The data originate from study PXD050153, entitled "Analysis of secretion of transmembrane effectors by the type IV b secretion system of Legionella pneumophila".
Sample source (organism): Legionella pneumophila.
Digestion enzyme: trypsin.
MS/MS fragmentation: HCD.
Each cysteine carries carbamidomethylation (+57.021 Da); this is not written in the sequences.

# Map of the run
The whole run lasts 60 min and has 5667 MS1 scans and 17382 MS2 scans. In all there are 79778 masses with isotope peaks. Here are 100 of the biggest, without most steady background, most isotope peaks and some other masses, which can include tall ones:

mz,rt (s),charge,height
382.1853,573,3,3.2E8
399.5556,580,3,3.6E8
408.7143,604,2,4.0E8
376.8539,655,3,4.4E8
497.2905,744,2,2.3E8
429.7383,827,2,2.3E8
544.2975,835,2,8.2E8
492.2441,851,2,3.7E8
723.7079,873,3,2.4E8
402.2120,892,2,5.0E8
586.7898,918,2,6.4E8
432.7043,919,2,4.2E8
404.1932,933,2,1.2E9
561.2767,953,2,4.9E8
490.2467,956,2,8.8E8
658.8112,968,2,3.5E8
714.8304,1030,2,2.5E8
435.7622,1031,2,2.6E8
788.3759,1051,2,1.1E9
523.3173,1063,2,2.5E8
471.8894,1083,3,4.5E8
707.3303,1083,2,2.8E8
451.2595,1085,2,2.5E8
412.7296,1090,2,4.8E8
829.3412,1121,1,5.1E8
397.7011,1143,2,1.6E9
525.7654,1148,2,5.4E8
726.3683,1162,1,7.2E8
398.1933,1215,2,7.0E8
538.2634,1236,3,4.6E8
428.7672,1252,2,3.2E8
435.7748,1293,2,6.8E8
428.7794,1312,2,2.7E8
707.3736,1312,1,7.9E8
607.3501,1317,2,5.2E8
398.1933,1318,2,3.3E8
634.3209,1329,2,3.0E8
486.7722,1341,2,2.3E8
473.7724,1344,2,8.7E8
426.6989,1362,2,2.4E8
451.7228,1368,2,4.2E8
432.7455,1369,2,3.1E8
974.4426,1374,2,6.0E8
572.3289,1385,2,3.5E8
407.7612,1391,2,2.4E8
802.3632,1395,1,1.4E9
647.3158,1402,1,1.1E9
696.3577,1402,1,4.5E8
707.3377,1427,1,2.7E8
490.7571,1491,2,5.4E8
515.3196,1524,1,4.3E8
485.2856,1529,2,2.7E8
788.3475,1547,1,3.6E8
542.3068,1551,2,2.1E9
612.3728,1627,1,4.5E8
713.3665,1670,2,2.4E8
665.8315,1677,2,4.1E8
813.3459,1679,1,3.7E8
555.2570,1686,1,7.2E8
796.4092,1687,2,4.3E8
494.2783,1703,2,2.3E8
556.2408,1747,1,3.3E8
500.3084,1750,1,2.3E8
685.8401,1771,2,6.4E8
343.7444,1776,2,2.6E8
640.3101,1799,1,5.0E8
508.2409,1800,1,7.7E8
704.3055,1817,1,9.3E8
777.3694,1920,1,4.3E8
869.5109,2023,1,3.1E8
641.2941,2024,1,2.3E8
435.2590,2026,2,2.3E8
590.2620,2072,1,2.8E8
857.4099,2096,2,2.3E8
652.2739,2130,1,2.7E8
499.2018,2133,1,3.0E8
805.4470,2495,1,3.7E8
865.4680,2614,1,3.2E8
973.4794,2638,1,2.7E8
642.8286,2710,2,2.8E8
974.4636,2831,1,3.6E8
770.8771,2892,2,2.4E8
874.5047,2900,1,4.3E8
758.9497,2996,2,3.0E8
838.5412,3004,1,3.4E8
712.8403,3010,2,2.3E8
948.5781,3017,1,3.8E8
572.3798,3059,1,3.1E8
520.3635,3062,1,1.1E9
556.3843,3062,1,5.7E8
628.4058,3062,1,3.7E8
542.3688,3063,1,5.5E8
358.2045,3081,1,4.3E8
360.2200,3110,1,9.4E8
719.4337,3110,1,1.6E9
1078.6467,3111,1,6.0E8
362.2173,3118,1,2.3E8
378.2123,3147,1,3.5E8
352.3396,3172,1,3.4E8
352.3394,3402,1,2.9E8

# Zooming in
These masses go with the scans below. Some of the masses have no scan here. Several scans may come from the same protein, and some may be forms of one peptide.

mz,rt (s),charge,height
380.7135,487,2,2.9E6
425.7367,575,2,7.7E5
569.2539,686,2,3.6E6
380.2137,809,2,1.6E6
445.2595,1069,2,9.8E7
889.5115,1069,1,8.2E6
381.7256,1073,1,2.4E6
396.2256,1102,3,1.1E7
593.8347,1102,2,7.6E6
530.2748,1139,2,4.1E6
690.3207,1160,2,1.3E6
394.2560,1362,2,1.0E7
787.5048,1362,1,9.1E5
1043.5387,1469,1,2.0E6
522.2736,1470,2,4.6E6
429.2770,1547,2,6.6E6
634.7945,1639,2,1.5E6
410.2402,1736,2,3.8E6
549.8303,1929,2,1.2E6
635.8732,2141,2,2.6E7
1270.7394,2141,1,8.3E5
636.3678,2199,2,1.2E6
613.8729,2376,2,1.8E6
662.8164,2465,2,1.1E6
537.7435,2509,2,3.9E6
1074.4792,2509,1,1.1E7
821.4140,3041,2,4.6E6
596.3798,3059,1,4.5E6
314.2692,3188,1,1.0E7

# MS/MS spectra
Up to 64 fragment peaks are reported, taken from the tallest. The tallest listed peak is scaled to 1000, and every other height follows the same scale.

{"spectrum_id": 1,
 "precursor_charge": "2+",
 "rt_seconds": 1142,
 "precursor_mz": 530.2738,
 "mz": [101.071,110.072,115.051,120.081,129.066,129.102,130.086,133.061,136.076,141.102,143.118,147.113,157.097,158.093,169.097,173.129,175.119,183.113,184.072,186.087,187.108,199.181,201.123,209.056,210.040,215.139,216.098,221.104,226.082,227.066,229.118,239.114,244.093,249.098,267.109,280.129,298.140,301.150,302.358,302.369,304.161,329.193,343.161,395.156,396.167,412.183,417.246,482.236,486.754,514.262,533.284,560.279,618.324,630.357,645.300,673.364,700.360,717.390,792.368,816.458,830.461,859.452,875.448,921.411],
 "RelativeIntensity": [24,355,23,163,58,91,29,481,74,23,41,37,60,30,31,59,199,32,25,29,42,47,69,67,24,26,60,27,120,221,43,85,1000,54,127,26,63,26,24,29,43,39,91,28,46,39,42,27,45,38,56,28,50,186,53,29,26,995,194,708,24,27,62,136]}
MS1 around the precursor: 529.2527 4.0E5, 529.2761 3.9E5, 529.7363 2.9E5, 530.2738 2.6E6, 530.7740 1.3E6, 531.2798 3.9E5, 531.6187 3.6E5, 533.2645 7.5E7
Assignments: 175.119 [y1] | 304.161 [y2] | 417.246 [y3] | 630.357 [y5] | 717.390 [y6] | 816.458 [y7] | 244.093 [b2] | 343.161 [b3] | 158.093 [y1-17] | 514.262 [y4-17] | 700.360 [y6-17] | 226.082 [b2-18] | 227.066 [b2-17] | 412.183 [b4-18] | 216.098 [a2] | 169.097 [VS-18 internal] | 187.108 [VS internal] | 301.150 [SVN internal] | 101.071 [imm. Q]
Proposed peptides: {"DQVSVNLER": "99%"}

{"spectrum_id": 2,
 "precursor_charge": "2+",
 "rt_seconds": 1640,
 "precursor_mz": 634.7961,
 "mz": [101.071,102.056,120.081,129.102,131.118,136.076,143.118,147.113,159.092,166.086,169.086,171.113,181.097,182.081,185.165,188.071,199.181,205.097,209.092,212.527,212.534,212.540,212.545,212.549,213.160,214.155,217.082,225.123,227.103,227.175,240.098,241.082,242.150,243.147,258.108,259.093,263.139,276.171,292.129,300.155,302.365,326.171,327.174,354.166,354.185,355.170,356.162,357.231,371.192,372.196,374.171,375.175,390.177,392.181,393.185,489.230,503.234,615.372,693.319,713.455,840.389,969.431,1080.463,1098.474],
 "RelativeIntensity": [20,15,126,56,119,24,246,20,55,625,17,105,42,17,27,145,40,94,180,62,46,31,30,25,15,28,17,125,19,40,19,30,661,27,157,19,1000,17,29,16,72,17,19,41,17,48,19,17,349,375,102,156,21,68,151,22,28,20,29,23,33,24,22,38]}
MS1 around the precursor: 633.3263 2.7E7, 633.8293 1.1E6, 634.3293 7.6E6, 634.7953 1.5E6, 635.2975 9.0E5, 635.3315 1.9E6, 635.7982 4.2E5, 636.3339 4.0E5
Assignments: 205.097 [y1] | 292.129 [y2] | 693.319 [y6] | 840.389 [y7] | 969.431 [y8] | 1098.474 [y9] | 171.113 [b2] | 300.155 [b3] | 489.230 [b9^2] | 1080.463 [y9-18] | 143.118 [a2] | 102.056 [imm. E] | 120.081 [imm. F] | 159.092 [imm. W]
Proposed peptides: {"AVEEFKN[Deamidated]TGSW": "75%"}

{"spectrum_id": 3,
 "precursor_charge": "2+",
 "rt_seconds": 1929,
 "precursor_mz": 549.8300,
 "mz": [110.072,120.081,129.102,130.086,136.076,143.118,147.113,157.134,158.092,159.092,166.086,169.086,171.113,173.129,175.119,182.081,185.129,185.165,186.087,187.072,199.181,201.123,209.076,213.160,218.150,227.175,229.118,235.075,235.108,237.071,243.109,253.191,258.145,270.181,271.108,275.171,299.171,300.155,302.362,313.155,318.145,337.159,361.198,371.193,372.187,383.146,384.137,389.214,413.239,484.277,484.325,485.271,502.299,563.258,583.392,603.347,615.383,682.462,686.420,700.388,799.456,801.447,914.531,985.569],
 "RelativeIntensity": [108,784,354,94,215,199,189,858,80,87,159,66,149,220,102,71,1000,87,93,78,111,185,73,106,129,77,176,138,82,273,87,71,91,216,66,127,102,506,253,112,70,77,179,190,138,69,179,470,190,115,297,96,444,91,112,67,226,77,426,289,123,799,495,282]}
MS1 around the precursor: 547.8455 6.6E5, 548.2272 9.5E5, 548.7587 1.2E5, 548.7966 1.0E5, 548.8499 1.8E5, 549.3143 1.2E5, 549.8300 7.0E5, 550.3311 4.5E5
Assignments: 147.113 [y1] | 275.171 [y2] | 389.214 [y3] | 502.299 [y4] | 615.383 [y5] | 686.420 [y6] | 801.447 [y7] | 914.531 [y8] | 985.569 [y9] | 185.129 [b2] | 413.239 [b4] | 484.277 [b5] | 129.102 [y1-18] | 130.086 [y1-17] | 258.145 [y2-17] | 372.187 [y3-17] | 485.271 [y4-17] | 157.134 [a2] | 187.072 [DA internal] | 199.181 [II-28 internal] | 201.123 [ID-28 internal] | 227.175 [II internal] | 229.118 [ID internal] | 243.109 [NQ internal] | 300.155 [AID internal] | 371.193 [AIDA internal]
Proposed peptides: {"IAIDAIINQK": "99%"}

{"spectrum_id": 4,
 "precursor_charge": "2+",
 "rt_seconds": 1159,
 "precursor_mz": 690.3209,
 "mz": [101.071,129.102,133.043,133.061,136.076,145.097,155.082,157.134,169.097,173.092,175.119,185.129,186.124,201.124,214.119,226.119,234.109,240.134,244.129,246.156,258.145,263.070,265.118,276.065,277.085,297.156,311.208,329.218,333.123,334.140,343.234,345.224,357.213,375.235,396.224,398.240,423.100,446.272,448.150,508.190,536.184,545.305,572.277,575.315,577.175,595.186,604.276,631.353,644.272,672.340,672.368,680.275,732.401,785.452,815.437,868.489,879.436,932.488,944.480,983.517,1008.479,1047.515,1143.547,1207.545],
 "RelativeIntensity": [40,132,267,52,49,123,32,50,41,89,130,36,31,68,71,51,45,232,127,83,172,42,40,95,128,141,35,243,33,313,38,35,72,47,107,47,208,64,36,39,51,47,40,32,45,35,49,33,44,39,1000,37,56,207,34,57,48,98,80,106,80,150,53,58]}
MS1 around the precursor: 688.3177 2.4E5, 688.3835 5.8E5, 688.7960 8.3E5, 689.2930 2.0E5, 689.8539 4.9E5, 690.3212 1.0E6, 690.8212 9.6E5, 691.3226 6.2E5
Assignments: 175.119 [y1] | 246.156 [y2] | 345.224 [y3] | 446.272 [y4] | 575.315 [y5] | 672.368 [y6] | 785.452 [y7] | 932.488 [y8] | 1047.515 [y9] | 1207.545 [y10] | 604.276 [y10^2] | 173.092 [b2] | 333.123 [b3] | 448.150 [b4] | 595.186 [b5] | 868.489 [y8-64] | 983.517 [y9-64] | 1143.547 [y10-64] | 572.277 [y10-64^2] | 155.082 [b2-18] | 577.175 [b5-18] | 644.272 [b6-64] | 145.097 [a2] | 423.100 [CDM[Oxidation] internal] | 536.184 [CDM[Oxidation]L internal] | 133.043 [imm. C(cam)]
Proposed peptides: {"TACDM[Oxidation]LPETVAR": "99%"}
Looks chimeric with: VSAIEM[Oxidation]TQQSLR (2+), giving 258.145 [b3] | 375.235 [y3] | 631.353 [y5] | 732.401 [y6] | 879.436 [y7] | 1008.479 [y8]

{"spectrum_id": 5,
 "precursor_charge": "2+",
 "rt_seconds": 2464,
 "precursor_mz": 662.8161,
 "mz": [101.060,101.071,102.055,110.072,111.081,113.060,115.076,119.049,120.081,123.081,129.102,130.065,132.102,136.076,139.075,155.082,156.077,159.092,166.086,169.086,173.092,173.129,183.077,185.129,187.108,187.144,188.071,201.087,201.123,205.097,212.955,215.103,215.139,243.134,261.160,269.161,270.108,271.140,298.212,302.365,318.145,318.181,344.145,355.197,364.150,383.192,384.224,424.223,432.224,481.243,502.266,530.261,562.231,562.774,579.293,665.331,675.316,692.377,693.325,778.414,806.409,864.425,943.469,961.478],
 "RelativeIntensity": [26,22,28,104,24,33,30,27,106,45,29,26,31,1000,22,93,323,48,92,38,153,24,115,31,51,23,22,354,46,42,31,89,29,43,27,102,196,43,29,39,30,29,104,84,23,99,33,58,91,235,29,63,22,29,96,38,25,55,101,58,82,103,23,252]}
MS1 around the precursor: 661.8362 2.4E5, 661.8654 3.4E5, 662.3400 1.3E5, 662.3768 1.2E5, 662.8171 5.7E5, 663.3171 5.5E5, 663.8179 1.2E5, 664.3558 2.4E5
Assignments: 156.077 [y1] | 269.161 [y2] | 432.224 [y3] | 579.293 [y4] | 692.377 [y5] | 864.425 [y7] | 961.478 [y8] | 481.243 [y8^2] | 562.774 [y9^2] | 201.087 [b2] | 364.150 [b3] | 943.469 [y8-18] | 183.077 [b2-18] | 102.055 [a1] | 173.092 [a2] | 155.082 [PG internal] | 261.160 [IF internal] | 270.108 [PGD internal] | 318.145 [YPG internal] | 383.192 [PGDI internal] | 424.223 [IFY internal] | 530.261 [PGDIF internal] | 693.325 [PGDIFY internal] | 110.072 [imm. H] | 120.081 [imm. F] | 136.076 [imm. Y]
Proposed peptides: {"EAYPGDIFYLH": "99%"}

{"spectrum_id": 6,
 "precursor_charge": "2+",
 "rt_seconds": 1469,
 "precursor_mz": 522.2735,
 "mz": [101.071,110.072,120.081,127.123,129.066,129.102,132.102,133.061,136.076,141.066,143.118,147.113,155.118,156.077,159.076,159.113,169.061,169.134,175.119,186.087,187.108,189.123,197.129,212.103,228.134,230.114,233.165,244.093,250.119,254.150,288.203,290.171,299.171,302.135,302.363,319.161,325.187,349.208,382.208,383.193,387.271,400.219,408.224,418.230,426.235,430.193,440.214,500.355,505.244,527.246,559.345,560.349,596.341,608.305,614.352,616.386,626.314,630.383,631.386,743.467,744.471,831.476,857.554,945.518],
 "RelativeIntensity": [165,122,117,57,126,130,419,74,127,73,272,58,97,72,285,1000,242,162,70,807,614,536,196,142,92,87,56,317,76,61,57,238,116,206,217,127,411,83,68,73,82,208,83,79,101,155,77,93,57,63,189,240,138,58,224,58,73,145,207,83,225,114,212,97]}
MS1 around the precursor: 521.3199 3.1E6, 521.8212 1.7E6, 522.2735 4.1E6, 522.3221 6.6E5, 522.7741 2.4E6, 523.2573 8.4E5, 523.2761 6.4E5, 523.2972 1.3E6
Assignments: 132.102 [y1] | 189.123 [y2] | 290.171 [y3] | 418.230 [y4] | 614.352 [y6] | 187.108 [b2] | 302.135 [b3] | 430.193 [b4] | 527.246 [b5] | 626.314 [b6] | 400.219 [y4-18] | 596.341 [y6-18] | 608.305 [b6-18] | 159.113 [a2] | 325.187 [QPV internal] | 426.235 [PVQT internal] | 440.214 [VDQP internal] | 101.071 [imm. Q]
Proposed peptides: {"SVDQPVQTGL": "99%"}

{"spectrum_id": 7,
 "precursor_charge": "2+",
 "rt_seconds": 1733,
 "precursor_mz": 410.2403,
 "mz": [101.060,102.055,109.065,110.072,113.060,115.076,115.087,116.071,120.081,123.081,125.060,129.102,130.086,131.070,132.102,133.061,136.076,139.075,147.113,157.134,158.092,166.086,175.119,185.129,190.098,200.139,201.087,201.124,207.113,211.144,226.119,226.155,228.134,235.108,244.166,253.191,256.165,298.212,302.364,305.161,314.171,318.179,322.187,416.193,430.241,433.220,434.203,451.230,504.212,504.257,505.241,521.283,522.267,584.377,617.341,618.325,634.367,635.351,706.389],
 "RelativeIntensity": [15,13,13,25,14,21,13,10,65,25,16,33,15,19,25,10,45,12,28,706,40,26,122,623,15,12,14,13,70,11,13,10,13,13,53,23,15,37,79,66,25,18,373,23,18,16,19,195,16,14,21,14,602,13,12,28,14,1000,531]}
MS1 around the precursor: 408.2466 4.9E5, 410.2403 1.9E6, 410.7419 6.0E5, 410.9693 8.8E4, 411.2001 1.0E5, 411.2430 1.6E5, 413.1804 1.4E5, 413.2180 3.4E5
Assignments: 175.119 [y1] | 322.187 [y2] | 451.230 [y3] | 522.267 [y4] | 635.351 [y5] | 318.179 [y5^2] | 706.389 [y6] | 185.129 [b2] | 298.212 [b3] | 158.092 [y1-17] | 305.161 [y2-17] | 433.220 [y3-18] | 434.203 [y3-17] | 504.257 [y4-18] | 505.241 [y4-17] | 618.325 [y5-17] | 157.134 [a2] | 201.087 [AQ[Deamidated] internal] | 256.165 [ALA internal] | 314.171 [LAQ[Deamidated] internal] | 120.081 [imm. F]
Proposed peptides: {"LALAQ[Deamidated]FR": "99%"}

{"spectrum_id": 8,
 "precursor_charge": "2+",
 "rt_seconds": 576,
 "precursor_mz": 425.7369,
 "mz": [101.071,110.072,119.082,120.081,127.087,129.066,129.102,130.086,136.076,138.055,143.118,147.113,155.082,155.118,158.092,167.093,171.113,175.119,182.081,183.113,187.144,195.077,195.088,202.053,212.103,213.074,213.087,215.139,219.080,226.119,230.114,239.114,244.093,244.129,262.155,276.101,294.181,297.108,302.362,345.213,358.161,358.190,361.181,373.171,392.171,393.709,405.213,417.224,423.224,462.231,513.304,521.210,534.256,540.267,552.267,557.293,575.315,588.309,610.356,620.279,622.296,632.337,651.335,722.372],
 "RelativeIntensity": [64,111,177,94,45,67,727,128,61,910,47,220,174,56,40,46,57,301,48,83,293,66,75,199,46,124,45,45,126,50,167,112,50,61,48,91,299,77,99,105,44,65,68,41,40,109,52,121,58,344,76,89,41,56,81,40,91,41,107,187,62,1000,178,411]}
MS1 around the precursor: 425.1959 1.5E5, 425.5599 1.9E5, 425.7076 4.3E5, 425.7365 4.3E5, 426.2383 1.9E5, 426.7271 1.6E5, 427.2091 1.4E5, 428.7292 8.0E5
Assignments: 147.113 [y1] | 294.181 [y2] | 423.224 [y3] | 552.267 [y4] | 651.335 [y5] | 722.372 [y6] | 557.293 [b5] | 129.102 [y1-18] | 130.086 [y1-17] | 405.213 [y3-18] | 534.256 [y4-18] | 183.113 [b2-17] | 540.267 [b5-17] | 417.224 [p-17^2] | 358.161 [VEE internal] | 120.081 [imm. F]
Proposed peptides: {"KAVEEFK": "99%"}

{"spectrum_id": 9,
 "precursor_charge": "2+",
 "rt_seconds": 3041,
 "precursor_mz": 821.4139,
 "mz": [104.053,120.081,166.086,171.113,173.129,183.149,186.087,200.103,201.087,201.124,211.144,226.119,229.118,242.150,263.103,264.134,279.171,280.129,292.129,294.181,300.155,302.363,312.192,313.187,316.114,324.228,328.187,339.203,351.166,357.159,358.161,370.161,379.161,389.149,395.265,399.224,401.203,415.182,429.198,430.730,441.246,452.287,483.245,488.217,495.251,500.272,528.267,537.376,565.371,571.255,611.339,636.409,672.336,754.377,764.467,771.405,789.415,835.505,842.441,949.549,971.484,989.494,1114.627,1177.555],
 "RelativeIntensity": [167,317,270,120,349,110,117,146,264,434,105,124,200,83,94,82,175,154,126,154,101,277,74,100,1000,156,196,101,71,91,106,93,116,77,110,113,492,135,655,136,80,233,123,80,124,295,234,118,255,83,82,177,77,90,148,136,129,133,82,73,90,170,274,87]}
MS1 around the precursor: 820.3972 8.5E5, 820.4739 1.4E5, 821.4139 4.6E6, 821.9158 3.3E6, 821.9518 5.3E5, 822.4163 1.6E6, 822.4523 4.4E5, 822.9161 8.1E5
Assignments: 166.086 [y1] | 279.171 [y2] | 292.129 [b2] | 379.161 [b3] | 789.415 [b7] | 989.494 [b9] | 1177.555 [b11] | 672.336 [b6-18] | 771.405 [b7-18] | 842.441 [b8-18] | 971.484 [b9-18] | 264.134 [a2] | 351.166 [a3] | 104.053 [imm. M] | 120.081 [imm. F]
Proposed peptides: {"QYSPLTVAEMGVSLF": "99%"}

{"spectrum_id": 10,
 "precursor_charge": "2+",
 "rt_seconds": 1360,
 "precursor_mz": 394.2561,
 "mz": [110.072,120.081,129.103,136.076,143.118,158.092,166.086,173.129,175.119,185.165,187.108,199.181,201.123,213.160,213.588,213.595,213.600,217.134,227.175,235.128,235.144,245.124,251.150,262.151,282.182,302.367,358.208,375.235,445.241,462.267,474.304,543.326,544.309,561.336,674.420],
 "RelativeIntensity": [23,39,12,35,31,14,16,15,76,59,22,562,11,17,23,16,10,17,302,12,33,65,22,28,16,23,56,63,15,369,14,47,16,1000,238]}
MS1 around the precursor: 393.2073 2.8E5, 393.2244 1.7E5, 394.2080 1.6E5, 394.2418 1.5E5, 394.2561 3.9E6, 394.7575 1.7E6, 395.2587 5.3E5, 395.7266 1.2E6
Assignments: 175.119 [y1] | 262.151 [y2] | 375.235 [y3] | 462.267 [y4] | 561.336 [y5] | 674.420 [y6] | 227.175 [b2] | 158.092 [y1-17] | 245.124 [y2-17] | 358.208 [y3-17] | 445.241 [y4-17] | 543.326 [y5-18] | 544.309 [y5-17] | 199.181 [a2] | 173.129 [SI-28 internal] | 185.165 [LV-28 internal] | 187.108 [VS internal] | 201.123 [SI internal] | 213.160 [LV internal]
Proposed peptides: {"ILVSISR": "99%"}

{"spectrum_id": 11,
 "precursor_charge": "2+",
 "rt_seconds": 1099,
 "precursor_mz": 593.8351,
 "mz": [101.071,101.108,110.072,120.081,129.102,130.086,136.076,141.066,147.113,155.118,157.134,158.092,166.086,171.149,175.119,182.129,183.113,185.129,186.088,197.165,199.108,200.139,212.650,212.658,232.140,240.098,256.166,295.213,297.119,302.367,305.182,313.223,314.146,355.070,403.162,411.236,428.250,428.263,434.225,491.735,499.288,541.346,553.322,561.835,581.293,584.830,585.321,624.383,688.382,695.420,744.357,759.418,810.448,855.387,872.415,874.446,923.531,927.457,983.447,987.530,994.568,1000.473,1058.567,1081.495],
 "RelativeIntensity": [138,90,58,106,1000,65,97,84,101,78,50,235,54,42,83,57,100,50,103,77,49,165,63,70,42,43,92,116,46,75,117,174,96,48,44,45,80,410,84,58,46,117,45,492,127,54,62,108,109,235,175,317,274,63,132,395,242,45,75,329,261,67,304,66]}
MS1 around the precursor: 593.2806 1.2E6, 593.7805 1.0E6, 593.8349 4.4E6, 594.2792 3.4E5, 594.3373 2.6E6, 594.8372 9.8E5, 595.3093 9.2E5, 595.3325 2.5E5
Assignments: 175.119 [y1] | 232.140 [y2] | 428.263 [y4] | 541.346 [y5] | 688.382 [y6] | 874.446 [y8] | 987.530 [y9] | 1058.567 [y10] | 200.139 [b2] | 313.223 [b3] | 428.250 [b4] | 499.288 [b5] | 158.092 [y1-17] | 411.236 [y4-17] | 624.383 [y6-64] | 695.420 [y7-64] | 810.448 [y8-64] | 923.531 [y9-64] | 994.568 [y10-64] | 182.129 [b2-18] | 183.113 [b2-17] | 295.213 [b3-18] | 101.108 [a1] | 561.835 [p-64^2] | 584.830 [p-18^2] | 585.321 [p-17^2]
Proposed peptides: {"KAIDAM[Oxidation]IPVGR": "99%"}

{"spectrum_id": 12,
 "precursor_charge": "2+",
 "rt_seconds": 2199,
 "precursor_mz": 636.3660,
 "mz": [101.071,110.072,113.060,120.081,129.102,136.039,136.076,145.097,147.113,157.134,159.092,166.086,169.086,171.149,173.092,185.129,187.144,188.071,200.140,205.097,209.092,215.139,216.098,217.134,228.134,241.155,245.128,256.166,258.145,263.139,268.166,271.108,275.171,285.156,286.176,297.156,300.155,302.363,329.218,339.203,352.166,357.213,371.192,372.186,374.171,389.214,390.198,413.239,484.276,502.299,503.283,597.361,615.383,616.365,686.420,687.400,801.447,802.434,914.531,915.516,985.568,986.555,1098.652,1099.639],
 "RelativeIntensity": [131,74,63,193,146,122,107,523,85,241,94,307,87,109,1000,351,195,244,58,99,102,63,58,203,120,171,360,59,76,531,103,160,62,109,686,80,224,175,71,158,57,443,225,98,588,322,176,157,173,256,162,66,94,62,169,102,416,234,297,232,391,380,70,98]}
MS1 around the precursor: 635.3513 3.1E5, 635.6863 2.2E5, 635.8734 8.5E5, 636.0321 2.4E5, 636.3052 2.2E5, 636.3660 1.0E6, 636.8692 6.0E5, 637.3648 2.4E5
Assignments: 147.113 [y1] | 275.171 [y2] | 389.214 [y3] | 502.299 [y4] | 615.383 [y5] | 686.420 [y6] | 801.447 [y7] | 914.531 [y8] | 985.568 [y9] | 1098.652 [y10] | 173.092 [b2] | 286.176 [b3] | 357.213 [b4] | 129.102 [y1-18] | 258.145 [y2-17] | 372.186 [y3-17] | 268.166 [b3-18] | 339.203 [b4-18] | 145.097 [a2] | 329.218 [a4] | 157.134 [AI-28 internal] | 185.129 [AI internal] | 200.140 [IN-28 internal] | 228.134 [IN internal] | 256.166 [AIA internal] | 300.155 [AID internal] | 371.192 [AIDA internal] | 413.239 [IAID internal] | 101.071 [imm. Q]
Proposed peptides: {"TAIAIDAIINQK with an M+1 precursor": "20%", "TAIAIDAIIN[Deamidated]QK": "15%"}
The extra dalton could be deamidation or an isotope peak.

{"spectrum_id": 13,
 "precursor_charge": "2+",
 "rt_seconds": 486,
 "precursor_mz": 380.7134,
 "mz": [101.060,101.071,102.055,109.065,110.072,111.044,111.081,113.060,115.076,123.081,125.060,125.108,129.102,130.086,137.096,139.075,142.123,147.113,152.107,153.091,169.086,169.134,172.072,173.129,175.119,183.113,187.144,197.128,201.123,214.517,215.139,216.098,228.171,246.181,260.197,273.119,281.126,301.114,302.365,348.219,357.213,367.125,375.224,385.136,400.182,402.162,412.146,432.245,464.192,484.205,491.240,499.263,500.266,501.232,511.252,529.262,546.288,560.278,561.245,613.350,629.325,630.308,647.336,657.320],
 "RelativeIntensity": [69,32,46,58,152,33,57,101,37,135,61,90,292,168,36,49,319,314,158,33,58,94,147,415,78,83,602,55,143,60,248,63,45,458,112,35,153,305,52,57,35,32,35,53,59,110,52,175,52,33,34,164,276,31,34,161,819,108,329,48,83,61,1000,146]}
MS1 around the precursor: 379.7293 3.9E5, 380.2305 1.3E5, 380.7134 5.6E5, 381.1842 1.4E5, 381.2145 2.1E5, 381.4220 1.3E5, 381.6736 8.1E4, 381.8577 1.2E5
Assignments: 147.113 [y1] | 246.181 [y2] | 375.224 [y3] | 432.245 [y4] | 546.288 [y5] | 647.336 [y6] | 215.139 [b2] | 129.102 [y1-18] | 130.086 [y1-17] | 228.171 [y2-18] | 357.213 [y3-18] | 529.262 [y5-17] | 629.325 [y6-18] | 630.308 [y6-17] | 197.128 [b2-18] | 187.144 [a2] | 172.072 [NG internal] | 216.098 [TN internal] | 273.119 [TNG internal] | 301.114 [NGE internal] | 400.182 [NGEV internal] | 402.162 [TNGE internal] | 102.055 [imm. E]
Proposed peptides: {"LTNGEVK": "99%"}

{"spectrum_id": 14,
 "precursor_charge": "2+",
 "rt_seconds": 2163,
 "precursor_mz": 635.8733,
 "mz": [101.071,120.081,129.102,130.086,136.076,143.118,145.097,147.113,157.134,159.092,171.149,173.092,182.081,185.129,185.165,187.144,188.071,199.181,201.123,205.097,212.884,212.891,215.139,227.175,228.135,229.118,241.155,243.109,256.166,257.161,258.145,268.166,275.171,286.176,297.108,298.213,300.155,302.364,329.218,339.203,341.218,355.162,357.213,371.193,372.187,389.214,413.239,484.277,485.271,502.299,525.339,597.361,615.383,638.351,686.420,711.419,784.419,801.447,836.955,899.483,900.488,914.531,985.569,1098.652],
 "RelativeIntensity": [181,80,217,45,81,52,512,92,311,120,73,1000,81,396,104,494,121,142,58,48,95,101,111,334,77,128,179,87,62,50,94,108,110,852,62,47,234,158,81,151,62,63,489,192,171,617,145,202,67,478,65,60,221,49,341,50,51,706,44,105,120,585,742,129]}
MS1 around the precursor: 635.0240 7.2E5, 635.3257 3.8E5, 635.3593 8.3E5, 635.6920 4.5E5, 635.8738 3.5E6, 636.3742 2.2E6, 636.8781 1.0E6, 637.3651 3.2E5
Against scan 3, this peptide measures about 172.09 Da heavier. Recurring here: scan 3's y2, y3, y4, y5, y6, y7, y8 and y9. Moved by the same mass: scan 3's b2 to 357.213 (b4 here).
Assignments: 147.113 [y1] | 275.171 [y2] | 389.214 [y3] | 502.299 [y4] | 615.383 [y5] | 686.420 [y6] | 801.447 [y7] | 914.531 [y8] | 985.569 [y9] | 1098.652 [y10] | 173.092 [b2] | 286.176 [b3] | 357.213 [b4] | 129.102 [y1-18] | 130.086 [y1-17] | 257.161 [y2-18] | 258.145 [y2-17] | 372.187 [y3-17] | 485.271 [y4-17] | 784.419 [y7-17] | 268.166 [b3-18] | 339.203 [b4-18] | 638.351 [b7-18] | 145.097 [a2] | 329.218 [a4] | 157.134 [AI-28 internal] | 185.129 [AI internal] | 199.181 [II-28 internal] | 201.123 [ID-28 internal] | 227.175 [II internal] | 228.135 [IN internal] | 229.118 [ID internal] | 243.109 [NQ internal] | 256.166 [AIA internal] | 298.213 [IAI internal] | 300.155 [AID internal] | 341.218 [IIN internal] | 371.193 [AIDA internal] | 413.239 [IAID internal] | 101.071 [imm. Q]
Proposed peptides: {"TAIAIDAIINQK": "99%"}

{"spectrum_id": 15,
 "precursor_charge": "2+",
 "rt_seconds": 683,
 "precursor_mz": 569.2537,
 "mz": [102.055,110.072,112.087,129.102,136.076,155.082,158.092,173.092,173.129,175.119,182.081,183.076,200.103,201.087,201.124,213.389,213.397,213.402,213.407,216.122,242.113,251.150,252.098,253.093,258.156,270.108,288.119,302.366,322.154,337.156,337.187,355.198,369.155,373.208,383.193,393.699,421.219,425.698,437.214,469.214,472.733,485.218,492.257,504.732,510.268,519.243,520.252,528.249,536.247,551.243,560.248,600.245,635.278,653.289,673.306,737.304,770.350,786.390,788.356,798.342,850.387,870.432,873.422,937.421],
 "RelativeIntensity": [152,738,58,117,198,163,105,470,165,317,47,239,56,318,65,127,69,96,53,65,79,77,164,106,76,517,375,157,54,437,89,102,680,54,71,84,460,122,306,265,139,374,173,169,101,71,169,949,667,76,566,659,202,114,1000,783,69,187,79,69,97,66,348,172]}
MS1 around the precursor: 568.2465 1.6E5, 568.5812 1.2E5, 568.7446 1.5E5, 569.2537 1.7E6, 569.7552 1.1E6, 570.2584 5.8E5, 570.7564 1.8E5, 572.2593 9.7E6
Assignments: 175.119 [y1] | 322.154 [y2] | 485.218 [y3] | 600.245 [y4] | 737.304 [y5] | 369.155 [y5^2] | 850.387 [y6] | 425.698 [y6^2] | 937.421 [y7] | 469.214 [y7^2] | 504.732 [y8^2] | 201.087 [b2] | 288.119 [b3] | 653.289 [b6] | 158.092 [y1-17] | 258.156 [y2-64] | 421.219 [y3-64] | 536.247 [y4-64] | 673.306 [y5-64] | 337.156 [y5-64^2] | 786.390 [y6-64] | 393.699 [y6-64^2] | 873.422 [y7-64] | 437.214 [y7-64^2] | 472.733 [y8-64^2] | 183.076 [b2-18] | 270.108 [b3-18] | 383.193 [b4-18] | 520.252 [b5-18] | 635.278 [b6-18] | 798.342 [b7-18] | 102.055 [a1] | 173.092 [a2] | 560.248 [p-18^2] | 173.129 [SL-28 internal] | 201.124 [SL internal] | 251.150 [LH internal] | 253.093 [HD internal] | 110.072 [imm. H] | 112.087 [imm. R-17] | 136.076 [imm. Y]
Proposed peptides: {"EASLHDYM[Oxidation]R": "99%"}

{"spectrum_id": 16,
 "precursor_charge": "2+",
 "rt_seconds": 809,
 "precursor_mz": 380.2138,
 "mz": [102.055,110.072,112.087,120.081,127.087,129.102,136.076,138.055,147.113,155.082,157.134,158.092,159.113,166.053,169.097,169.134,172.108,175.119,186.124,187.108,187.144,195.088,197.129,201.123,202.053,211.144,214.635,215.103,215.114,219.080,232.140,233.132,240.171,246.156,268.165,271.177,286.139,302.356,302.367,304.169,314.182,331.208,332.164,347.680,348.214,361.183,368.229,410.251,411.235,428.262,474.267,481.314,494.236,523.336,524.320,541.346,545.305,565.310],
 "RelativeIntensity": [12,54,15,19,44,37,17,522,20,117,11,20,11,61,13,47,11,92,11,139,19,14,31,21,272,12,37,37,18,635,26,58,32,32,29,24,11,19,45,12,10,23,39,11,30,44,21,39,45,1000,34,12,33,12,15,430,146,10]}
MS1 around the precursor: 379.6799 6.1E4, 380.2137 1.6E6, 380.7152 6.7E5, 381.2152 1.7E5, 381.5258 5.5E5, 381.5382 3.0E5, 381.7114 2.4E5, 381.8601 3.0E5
Against scan 11, the neutral mass is about 427.24 Da lighter. Shared peaks include scan 11's y1, y2, y4 and y5.
Assignments: 175.119 [y1] | 232.140 [y2] | 331.208 [y3] | 428.262 [y4] | 214.635 [y4^2] | 541.346 [y5] | 271.177 [y5^2] | 219.080 [b2] | 332.164 [b3] | 158.092 [y1-17] | 215.114 [y2-17] | 314.182 [y3-17] | 410.251 [y4-18] | 411.235 [y4-17] | 524.320 [y5-17] | 155.082 [b2-64] | 268.165 [b3-64] | 304.169 [a3] | 348.214 [p-64^2] | 169.134 [PV-28 internal] | 197.129 [PV internal] | 211.144 [IP internal] | 112.087 [imm. R-17]
Proposed peptides: {"AM[Oxidation]IPVGR": "99%"}

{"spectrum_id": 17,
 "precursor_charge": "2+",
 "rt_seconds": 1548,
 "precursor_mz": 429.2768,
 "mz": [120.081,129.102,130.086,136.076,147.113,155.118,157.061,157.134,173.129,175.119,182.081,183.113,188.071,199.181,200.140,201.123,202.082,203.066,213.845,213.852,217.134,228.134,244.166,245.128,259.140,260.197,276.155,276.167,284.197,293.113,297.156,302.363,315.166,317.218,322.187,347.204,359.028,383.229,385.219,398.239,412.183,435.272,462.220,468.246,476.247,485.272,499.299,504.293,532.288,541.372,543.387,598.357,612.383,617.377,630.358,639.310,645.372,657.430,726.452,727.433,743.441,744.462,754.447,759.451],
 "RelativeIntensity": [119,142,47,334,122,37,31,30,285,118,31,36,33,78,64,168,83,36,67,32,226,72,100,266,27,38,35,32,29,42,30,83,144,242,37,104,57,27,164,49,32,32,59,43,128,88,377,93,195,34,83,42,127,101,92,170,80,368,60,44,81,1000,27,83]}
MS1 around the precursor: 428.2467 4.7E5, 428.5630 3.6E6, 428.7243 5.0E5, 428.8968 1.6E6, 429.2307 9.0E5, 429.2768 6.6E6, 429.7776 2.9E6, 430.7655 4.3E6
Assignments: 147.113 [y1] | 260.197 [y2] | 317.218 [y3] | 543.387 [y5] | 657.430 [y6] | 744.462 [y7] | 201.123 [b2] | 315.166 [b3] | 598.357 [b6] | 129.102 [y1-18] | 130.086 [y1-17] | 726.452 [y7-18] | 727.433 [y7-17] | 183.113 [b2-18] | 297.156 [b3-18] | 173.129 [a2] | 284.197 [IIG internal] | 398.239 [NIIG internal]
Proposed peptides: {"ISNIIGIK": "90%"}
Looks chimeric with: RVEFIYEATR (3+), giving 175.119 [y1] | 276.167 [y2] | 347.204 [y3] | 385.219 [b3] | 476.247 [y4] | 532.288 [b4] | 639.310 [y5] | 645.372 [b5]

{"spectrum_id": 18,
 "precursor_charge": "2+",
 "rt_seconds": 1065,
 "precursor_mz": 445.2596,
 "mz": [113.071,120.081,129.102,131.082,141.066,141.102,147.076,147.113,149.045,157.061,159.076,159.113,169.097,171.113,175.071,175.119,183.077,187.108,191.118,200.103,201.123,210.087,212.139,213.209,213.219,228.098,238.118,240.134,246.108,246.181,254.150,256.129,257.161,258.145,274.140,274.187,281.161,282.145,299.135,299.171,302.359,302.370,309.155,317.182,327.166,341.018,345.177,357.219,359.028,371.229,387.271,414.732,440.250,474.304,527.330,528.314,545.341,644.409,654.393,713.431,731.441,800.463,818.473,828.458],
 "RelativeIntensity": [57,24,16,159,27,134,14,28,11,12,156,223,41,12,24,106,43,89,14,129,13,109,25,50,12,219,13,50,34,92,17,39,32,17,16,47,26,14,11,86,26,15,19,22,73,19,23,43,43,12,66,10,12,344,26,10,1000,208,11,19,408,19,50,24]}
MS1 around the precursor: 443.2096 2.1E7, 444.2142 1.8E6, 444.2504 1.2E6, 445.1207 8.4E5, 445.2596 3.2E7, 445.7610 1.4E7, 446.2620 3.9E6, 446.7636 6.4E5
Assignments: 175.119 [y1] | 274.187 [y2] | 387.271 [y3] | 474.304 [y4] | 545.341 [y5] | 644.409 [y6] | 731.441 [y7] | 818.473 [y8] | 159.076 [b2] | 246.108 [b3] | 345.177 [b4] | 257.161 [y2-17] | 527.330 [y5-18] | 528.314 [y5-17] | 713.431 [y7-18] | 357.219 [y7-18^2] | 800.463 [y8-18] | 141.066 [b2-18] | 228.098 [b3-18] | 327.166 [b4-18] | 131.082 [a2] | 317.182 [a4] | 147.076 [SS-28 internal] | 157.061 [SS-18 internal] | 159.113 [SV-28 internal] | 169.097 [SV-18 internal] | 171.113 [VA internal] | 175.071 [SS internal] | 187.108 [SV internal] | 201.123 [SI internal] | 240.134 [SVA-18 internal] | 256.129 [SSV-18 internal] | 258.145 [SVA internal] | 274.140 [SSV internal] | 371.229 [VASI internal]
Proposed peptides: {"ASSVASIVR": "99%"}

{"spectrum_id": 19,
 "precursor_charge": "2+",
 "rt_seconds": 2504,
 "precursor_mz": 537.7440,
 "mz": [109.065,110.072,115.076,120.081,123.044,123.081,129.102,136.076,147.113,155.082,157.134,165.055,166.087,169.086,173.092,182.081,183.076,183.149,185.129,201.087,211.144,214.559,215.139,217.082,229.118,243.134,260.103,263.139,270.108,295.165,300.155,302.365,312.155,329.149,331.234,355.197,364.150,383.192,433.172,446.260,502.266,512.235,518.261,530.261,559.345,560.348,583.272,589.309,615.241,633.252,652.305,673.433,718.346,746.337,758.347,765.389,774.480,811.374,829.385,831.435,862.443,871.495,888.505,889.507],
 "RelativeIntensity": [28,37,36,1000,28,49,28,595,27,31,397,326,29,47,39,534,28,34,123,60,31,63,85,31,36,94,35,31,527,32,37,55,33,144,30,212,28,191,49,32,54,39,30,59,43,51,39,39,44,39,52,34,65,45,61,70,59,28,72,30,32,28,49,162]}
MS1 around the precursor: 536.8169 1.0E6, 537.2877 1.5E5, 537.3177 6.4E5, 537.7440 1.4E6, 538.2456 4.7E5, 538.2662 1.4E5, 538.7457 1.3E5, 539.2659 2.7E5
Compared with scan 5, this peptide measures about 250.14 Da lighter. Recurring here: scan 5's b2 and b3. Moved by the same mass: scan 5's y3 to 182.081 (y1 here), y4 to 329.149 (y2 here).
Assignments: 182.081 [y1] | 329.149 [y2] | 201.087 [b2] | 364.150 [b3] | 633.252 [b6] | 746.337 [b7] | 183.076 [b2-18] | 615.241 [b6-18] | 173.092 [a2] | 718.346 [a7] | 270.108 [PGD internal] | 383.192 [PGDI internal] | 433.172 [YPGD internal] | 530.261 [PGDIF internal] | 120.081 [imm. F] | 136.076 [imm. Y]
Proposed peptides: {"EAYPGDIFY": "98%"}

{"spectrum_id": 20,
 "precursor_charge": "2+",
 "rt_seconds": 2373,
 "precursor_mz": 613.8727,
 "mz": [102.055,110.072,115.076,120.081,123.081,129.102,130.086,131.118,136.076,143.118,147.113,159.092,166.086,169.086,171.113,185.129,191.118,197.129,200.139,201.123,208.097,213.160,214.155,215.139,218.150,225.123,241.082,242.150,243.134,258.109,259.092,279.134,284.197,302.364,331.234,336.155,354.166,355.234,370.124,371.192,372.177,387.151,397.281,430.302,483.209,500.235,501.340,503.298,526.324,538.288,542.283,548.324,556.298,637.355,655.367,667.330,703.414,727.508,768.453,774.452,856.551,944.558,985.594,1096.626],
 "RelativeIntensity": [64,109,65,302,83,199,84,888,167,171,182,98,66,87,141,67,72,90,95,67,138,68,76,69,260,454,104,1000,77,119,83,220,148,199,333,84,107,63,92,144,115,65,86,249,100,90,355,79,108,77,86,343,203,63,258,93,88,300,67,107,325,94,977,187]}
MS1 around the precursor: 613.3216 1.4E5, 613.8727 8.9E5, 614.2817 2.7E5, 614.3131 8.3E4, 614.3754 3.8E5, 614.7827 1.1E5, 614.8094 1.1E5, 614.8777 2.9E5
Assignments: 147.113 [y1] | 218.150 [y2] | 331.234 [y3] | 430.302 [y4] | 501.340 [y5] | 727.508 [y7] | 856.551 [y8] | 985.594 [y9] | 242.150 [b2] | 371.192 [b3] | 500.235 [b4] | 129.102 [y1-18] | 130.086 [y1-17] | 200.139 [y2-18] | 201.123 [y2-17] | 1096.626 [y10-17] | 548.324 [y10-18^2] | 225.123 [b2-17] | 354.166 [b3-17] | 483.209 [b4-17] | 214.155 [a2] | 143.118 [AV-28 internal] | 171.113 [AV internal] | 185.129 [LA internal] | 213.160 [VI internal] | 215.139 [EI-28 internal] | 241.082 [EE-18 internal] | 243.134 [EI internal] | 258.109 [QE internal] | 259.092 [EE internal] | 284.197 [LAV internal] | 355.234 [AVIA internal] | 372.177 [EEI internal] | 387.151 [QEE internal] | 397.281 [ILAV internal] | 102.055 [imm. E]
Proposed peptides: {"LQEEILAVIAK": "99%"}

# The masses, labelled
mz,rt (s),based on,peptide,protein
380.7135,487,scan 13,LTNGEVK,atpA2
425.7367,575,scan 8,KAVEEFK,atpA2
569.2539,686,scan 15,EASLHDYM[Oxidation]R,atpA2
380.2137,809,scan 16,AM[Oxidation]IPVGR,atpA2
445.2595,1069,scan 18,ASSVASIVR,atpA2
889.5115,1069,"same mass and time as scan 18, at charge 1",ASSVASIVR,atpA2
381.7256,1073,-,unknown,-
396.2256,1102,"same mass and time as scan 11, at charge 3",KAIDAM[Oxidation]IPVGR,atpA2
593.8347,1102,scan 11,KAIDAM[Oxidation]IPVGR,atpA2
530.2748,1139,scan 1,DQVSVNLER,minE
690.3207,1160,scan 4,TACDM[Oxidation]LPETVAR,dapA
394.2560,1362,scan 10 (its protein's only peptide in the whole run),ILVSISR,DMT family transporter (A0AAN5PJA4) (rests on one peptide)
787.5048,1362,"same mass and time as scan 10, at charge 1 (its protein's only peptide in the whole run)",ILVSISR,DMT family transporter (A0AAN5PJA4) (rests on one peptide)
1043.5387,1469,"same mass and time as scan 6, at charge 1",SVDQPVQTGL,atpA2
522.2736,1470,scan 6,SVDQPVQTGL,atpA2
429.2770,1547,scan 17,ISNIIGIK,dapA
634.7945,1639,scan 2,AVEEFKN[Deamidated]TGSW (uncertain),"atpA2, if the peptide is right"
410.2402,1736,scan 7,LALAQ[Deamidated]FR,atpA2
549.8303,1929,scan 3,IAIDAIINQK,atpA2
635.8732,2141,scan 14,TAIAIDAIINQK,atpA2
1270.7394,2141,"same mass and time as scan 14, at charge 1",TAIAIDAIINQK,atpA2
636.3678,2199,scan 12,TAIAIDAIINQK with an M+1 precursor (only a guess),"atpA2, if the peptide is right"
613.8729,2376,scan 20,LQEEILAVIAK,minE
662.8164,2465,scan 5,EAYPGDIFYLH,atpA2
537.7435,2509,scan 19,EAYPGDIFY,atpA2
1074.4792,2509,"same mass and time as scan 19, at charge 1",EAYPGDIFY,atpA2
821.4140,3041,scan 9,QYSPLTVAEMGVSLF,atpA2
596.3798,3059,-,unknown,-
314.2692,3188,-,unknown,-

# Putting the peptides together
- Scans 1 and 20: 2 peptides of Cell division topological specificity factor (minE, Q5X4I6). These scans cover residues 41-51 and 58-66 of its 89 residues.
- Scans 3, 5, 6, 7, 8, 9, 11, 13, 14, 15, 16, 18 and 19: 13 peptides of ATP synthase subunit alpha 2 (atpA2, Q5ZR99). These scans cover residues 145-165, 180-191, 206-214, 288-298, 316-322, 399-405, 439-453, 472-480 and 506-512 of its 517 residues. Scans 2 and 12 may belong here too.
- Scans 4 and 17: 2 peptides of 4-hydroxy-tetrahydrodipicolinate synthase (dapA, Q5ZT51). These scans cover residues 138-149 and 153-160 of its 290 residues.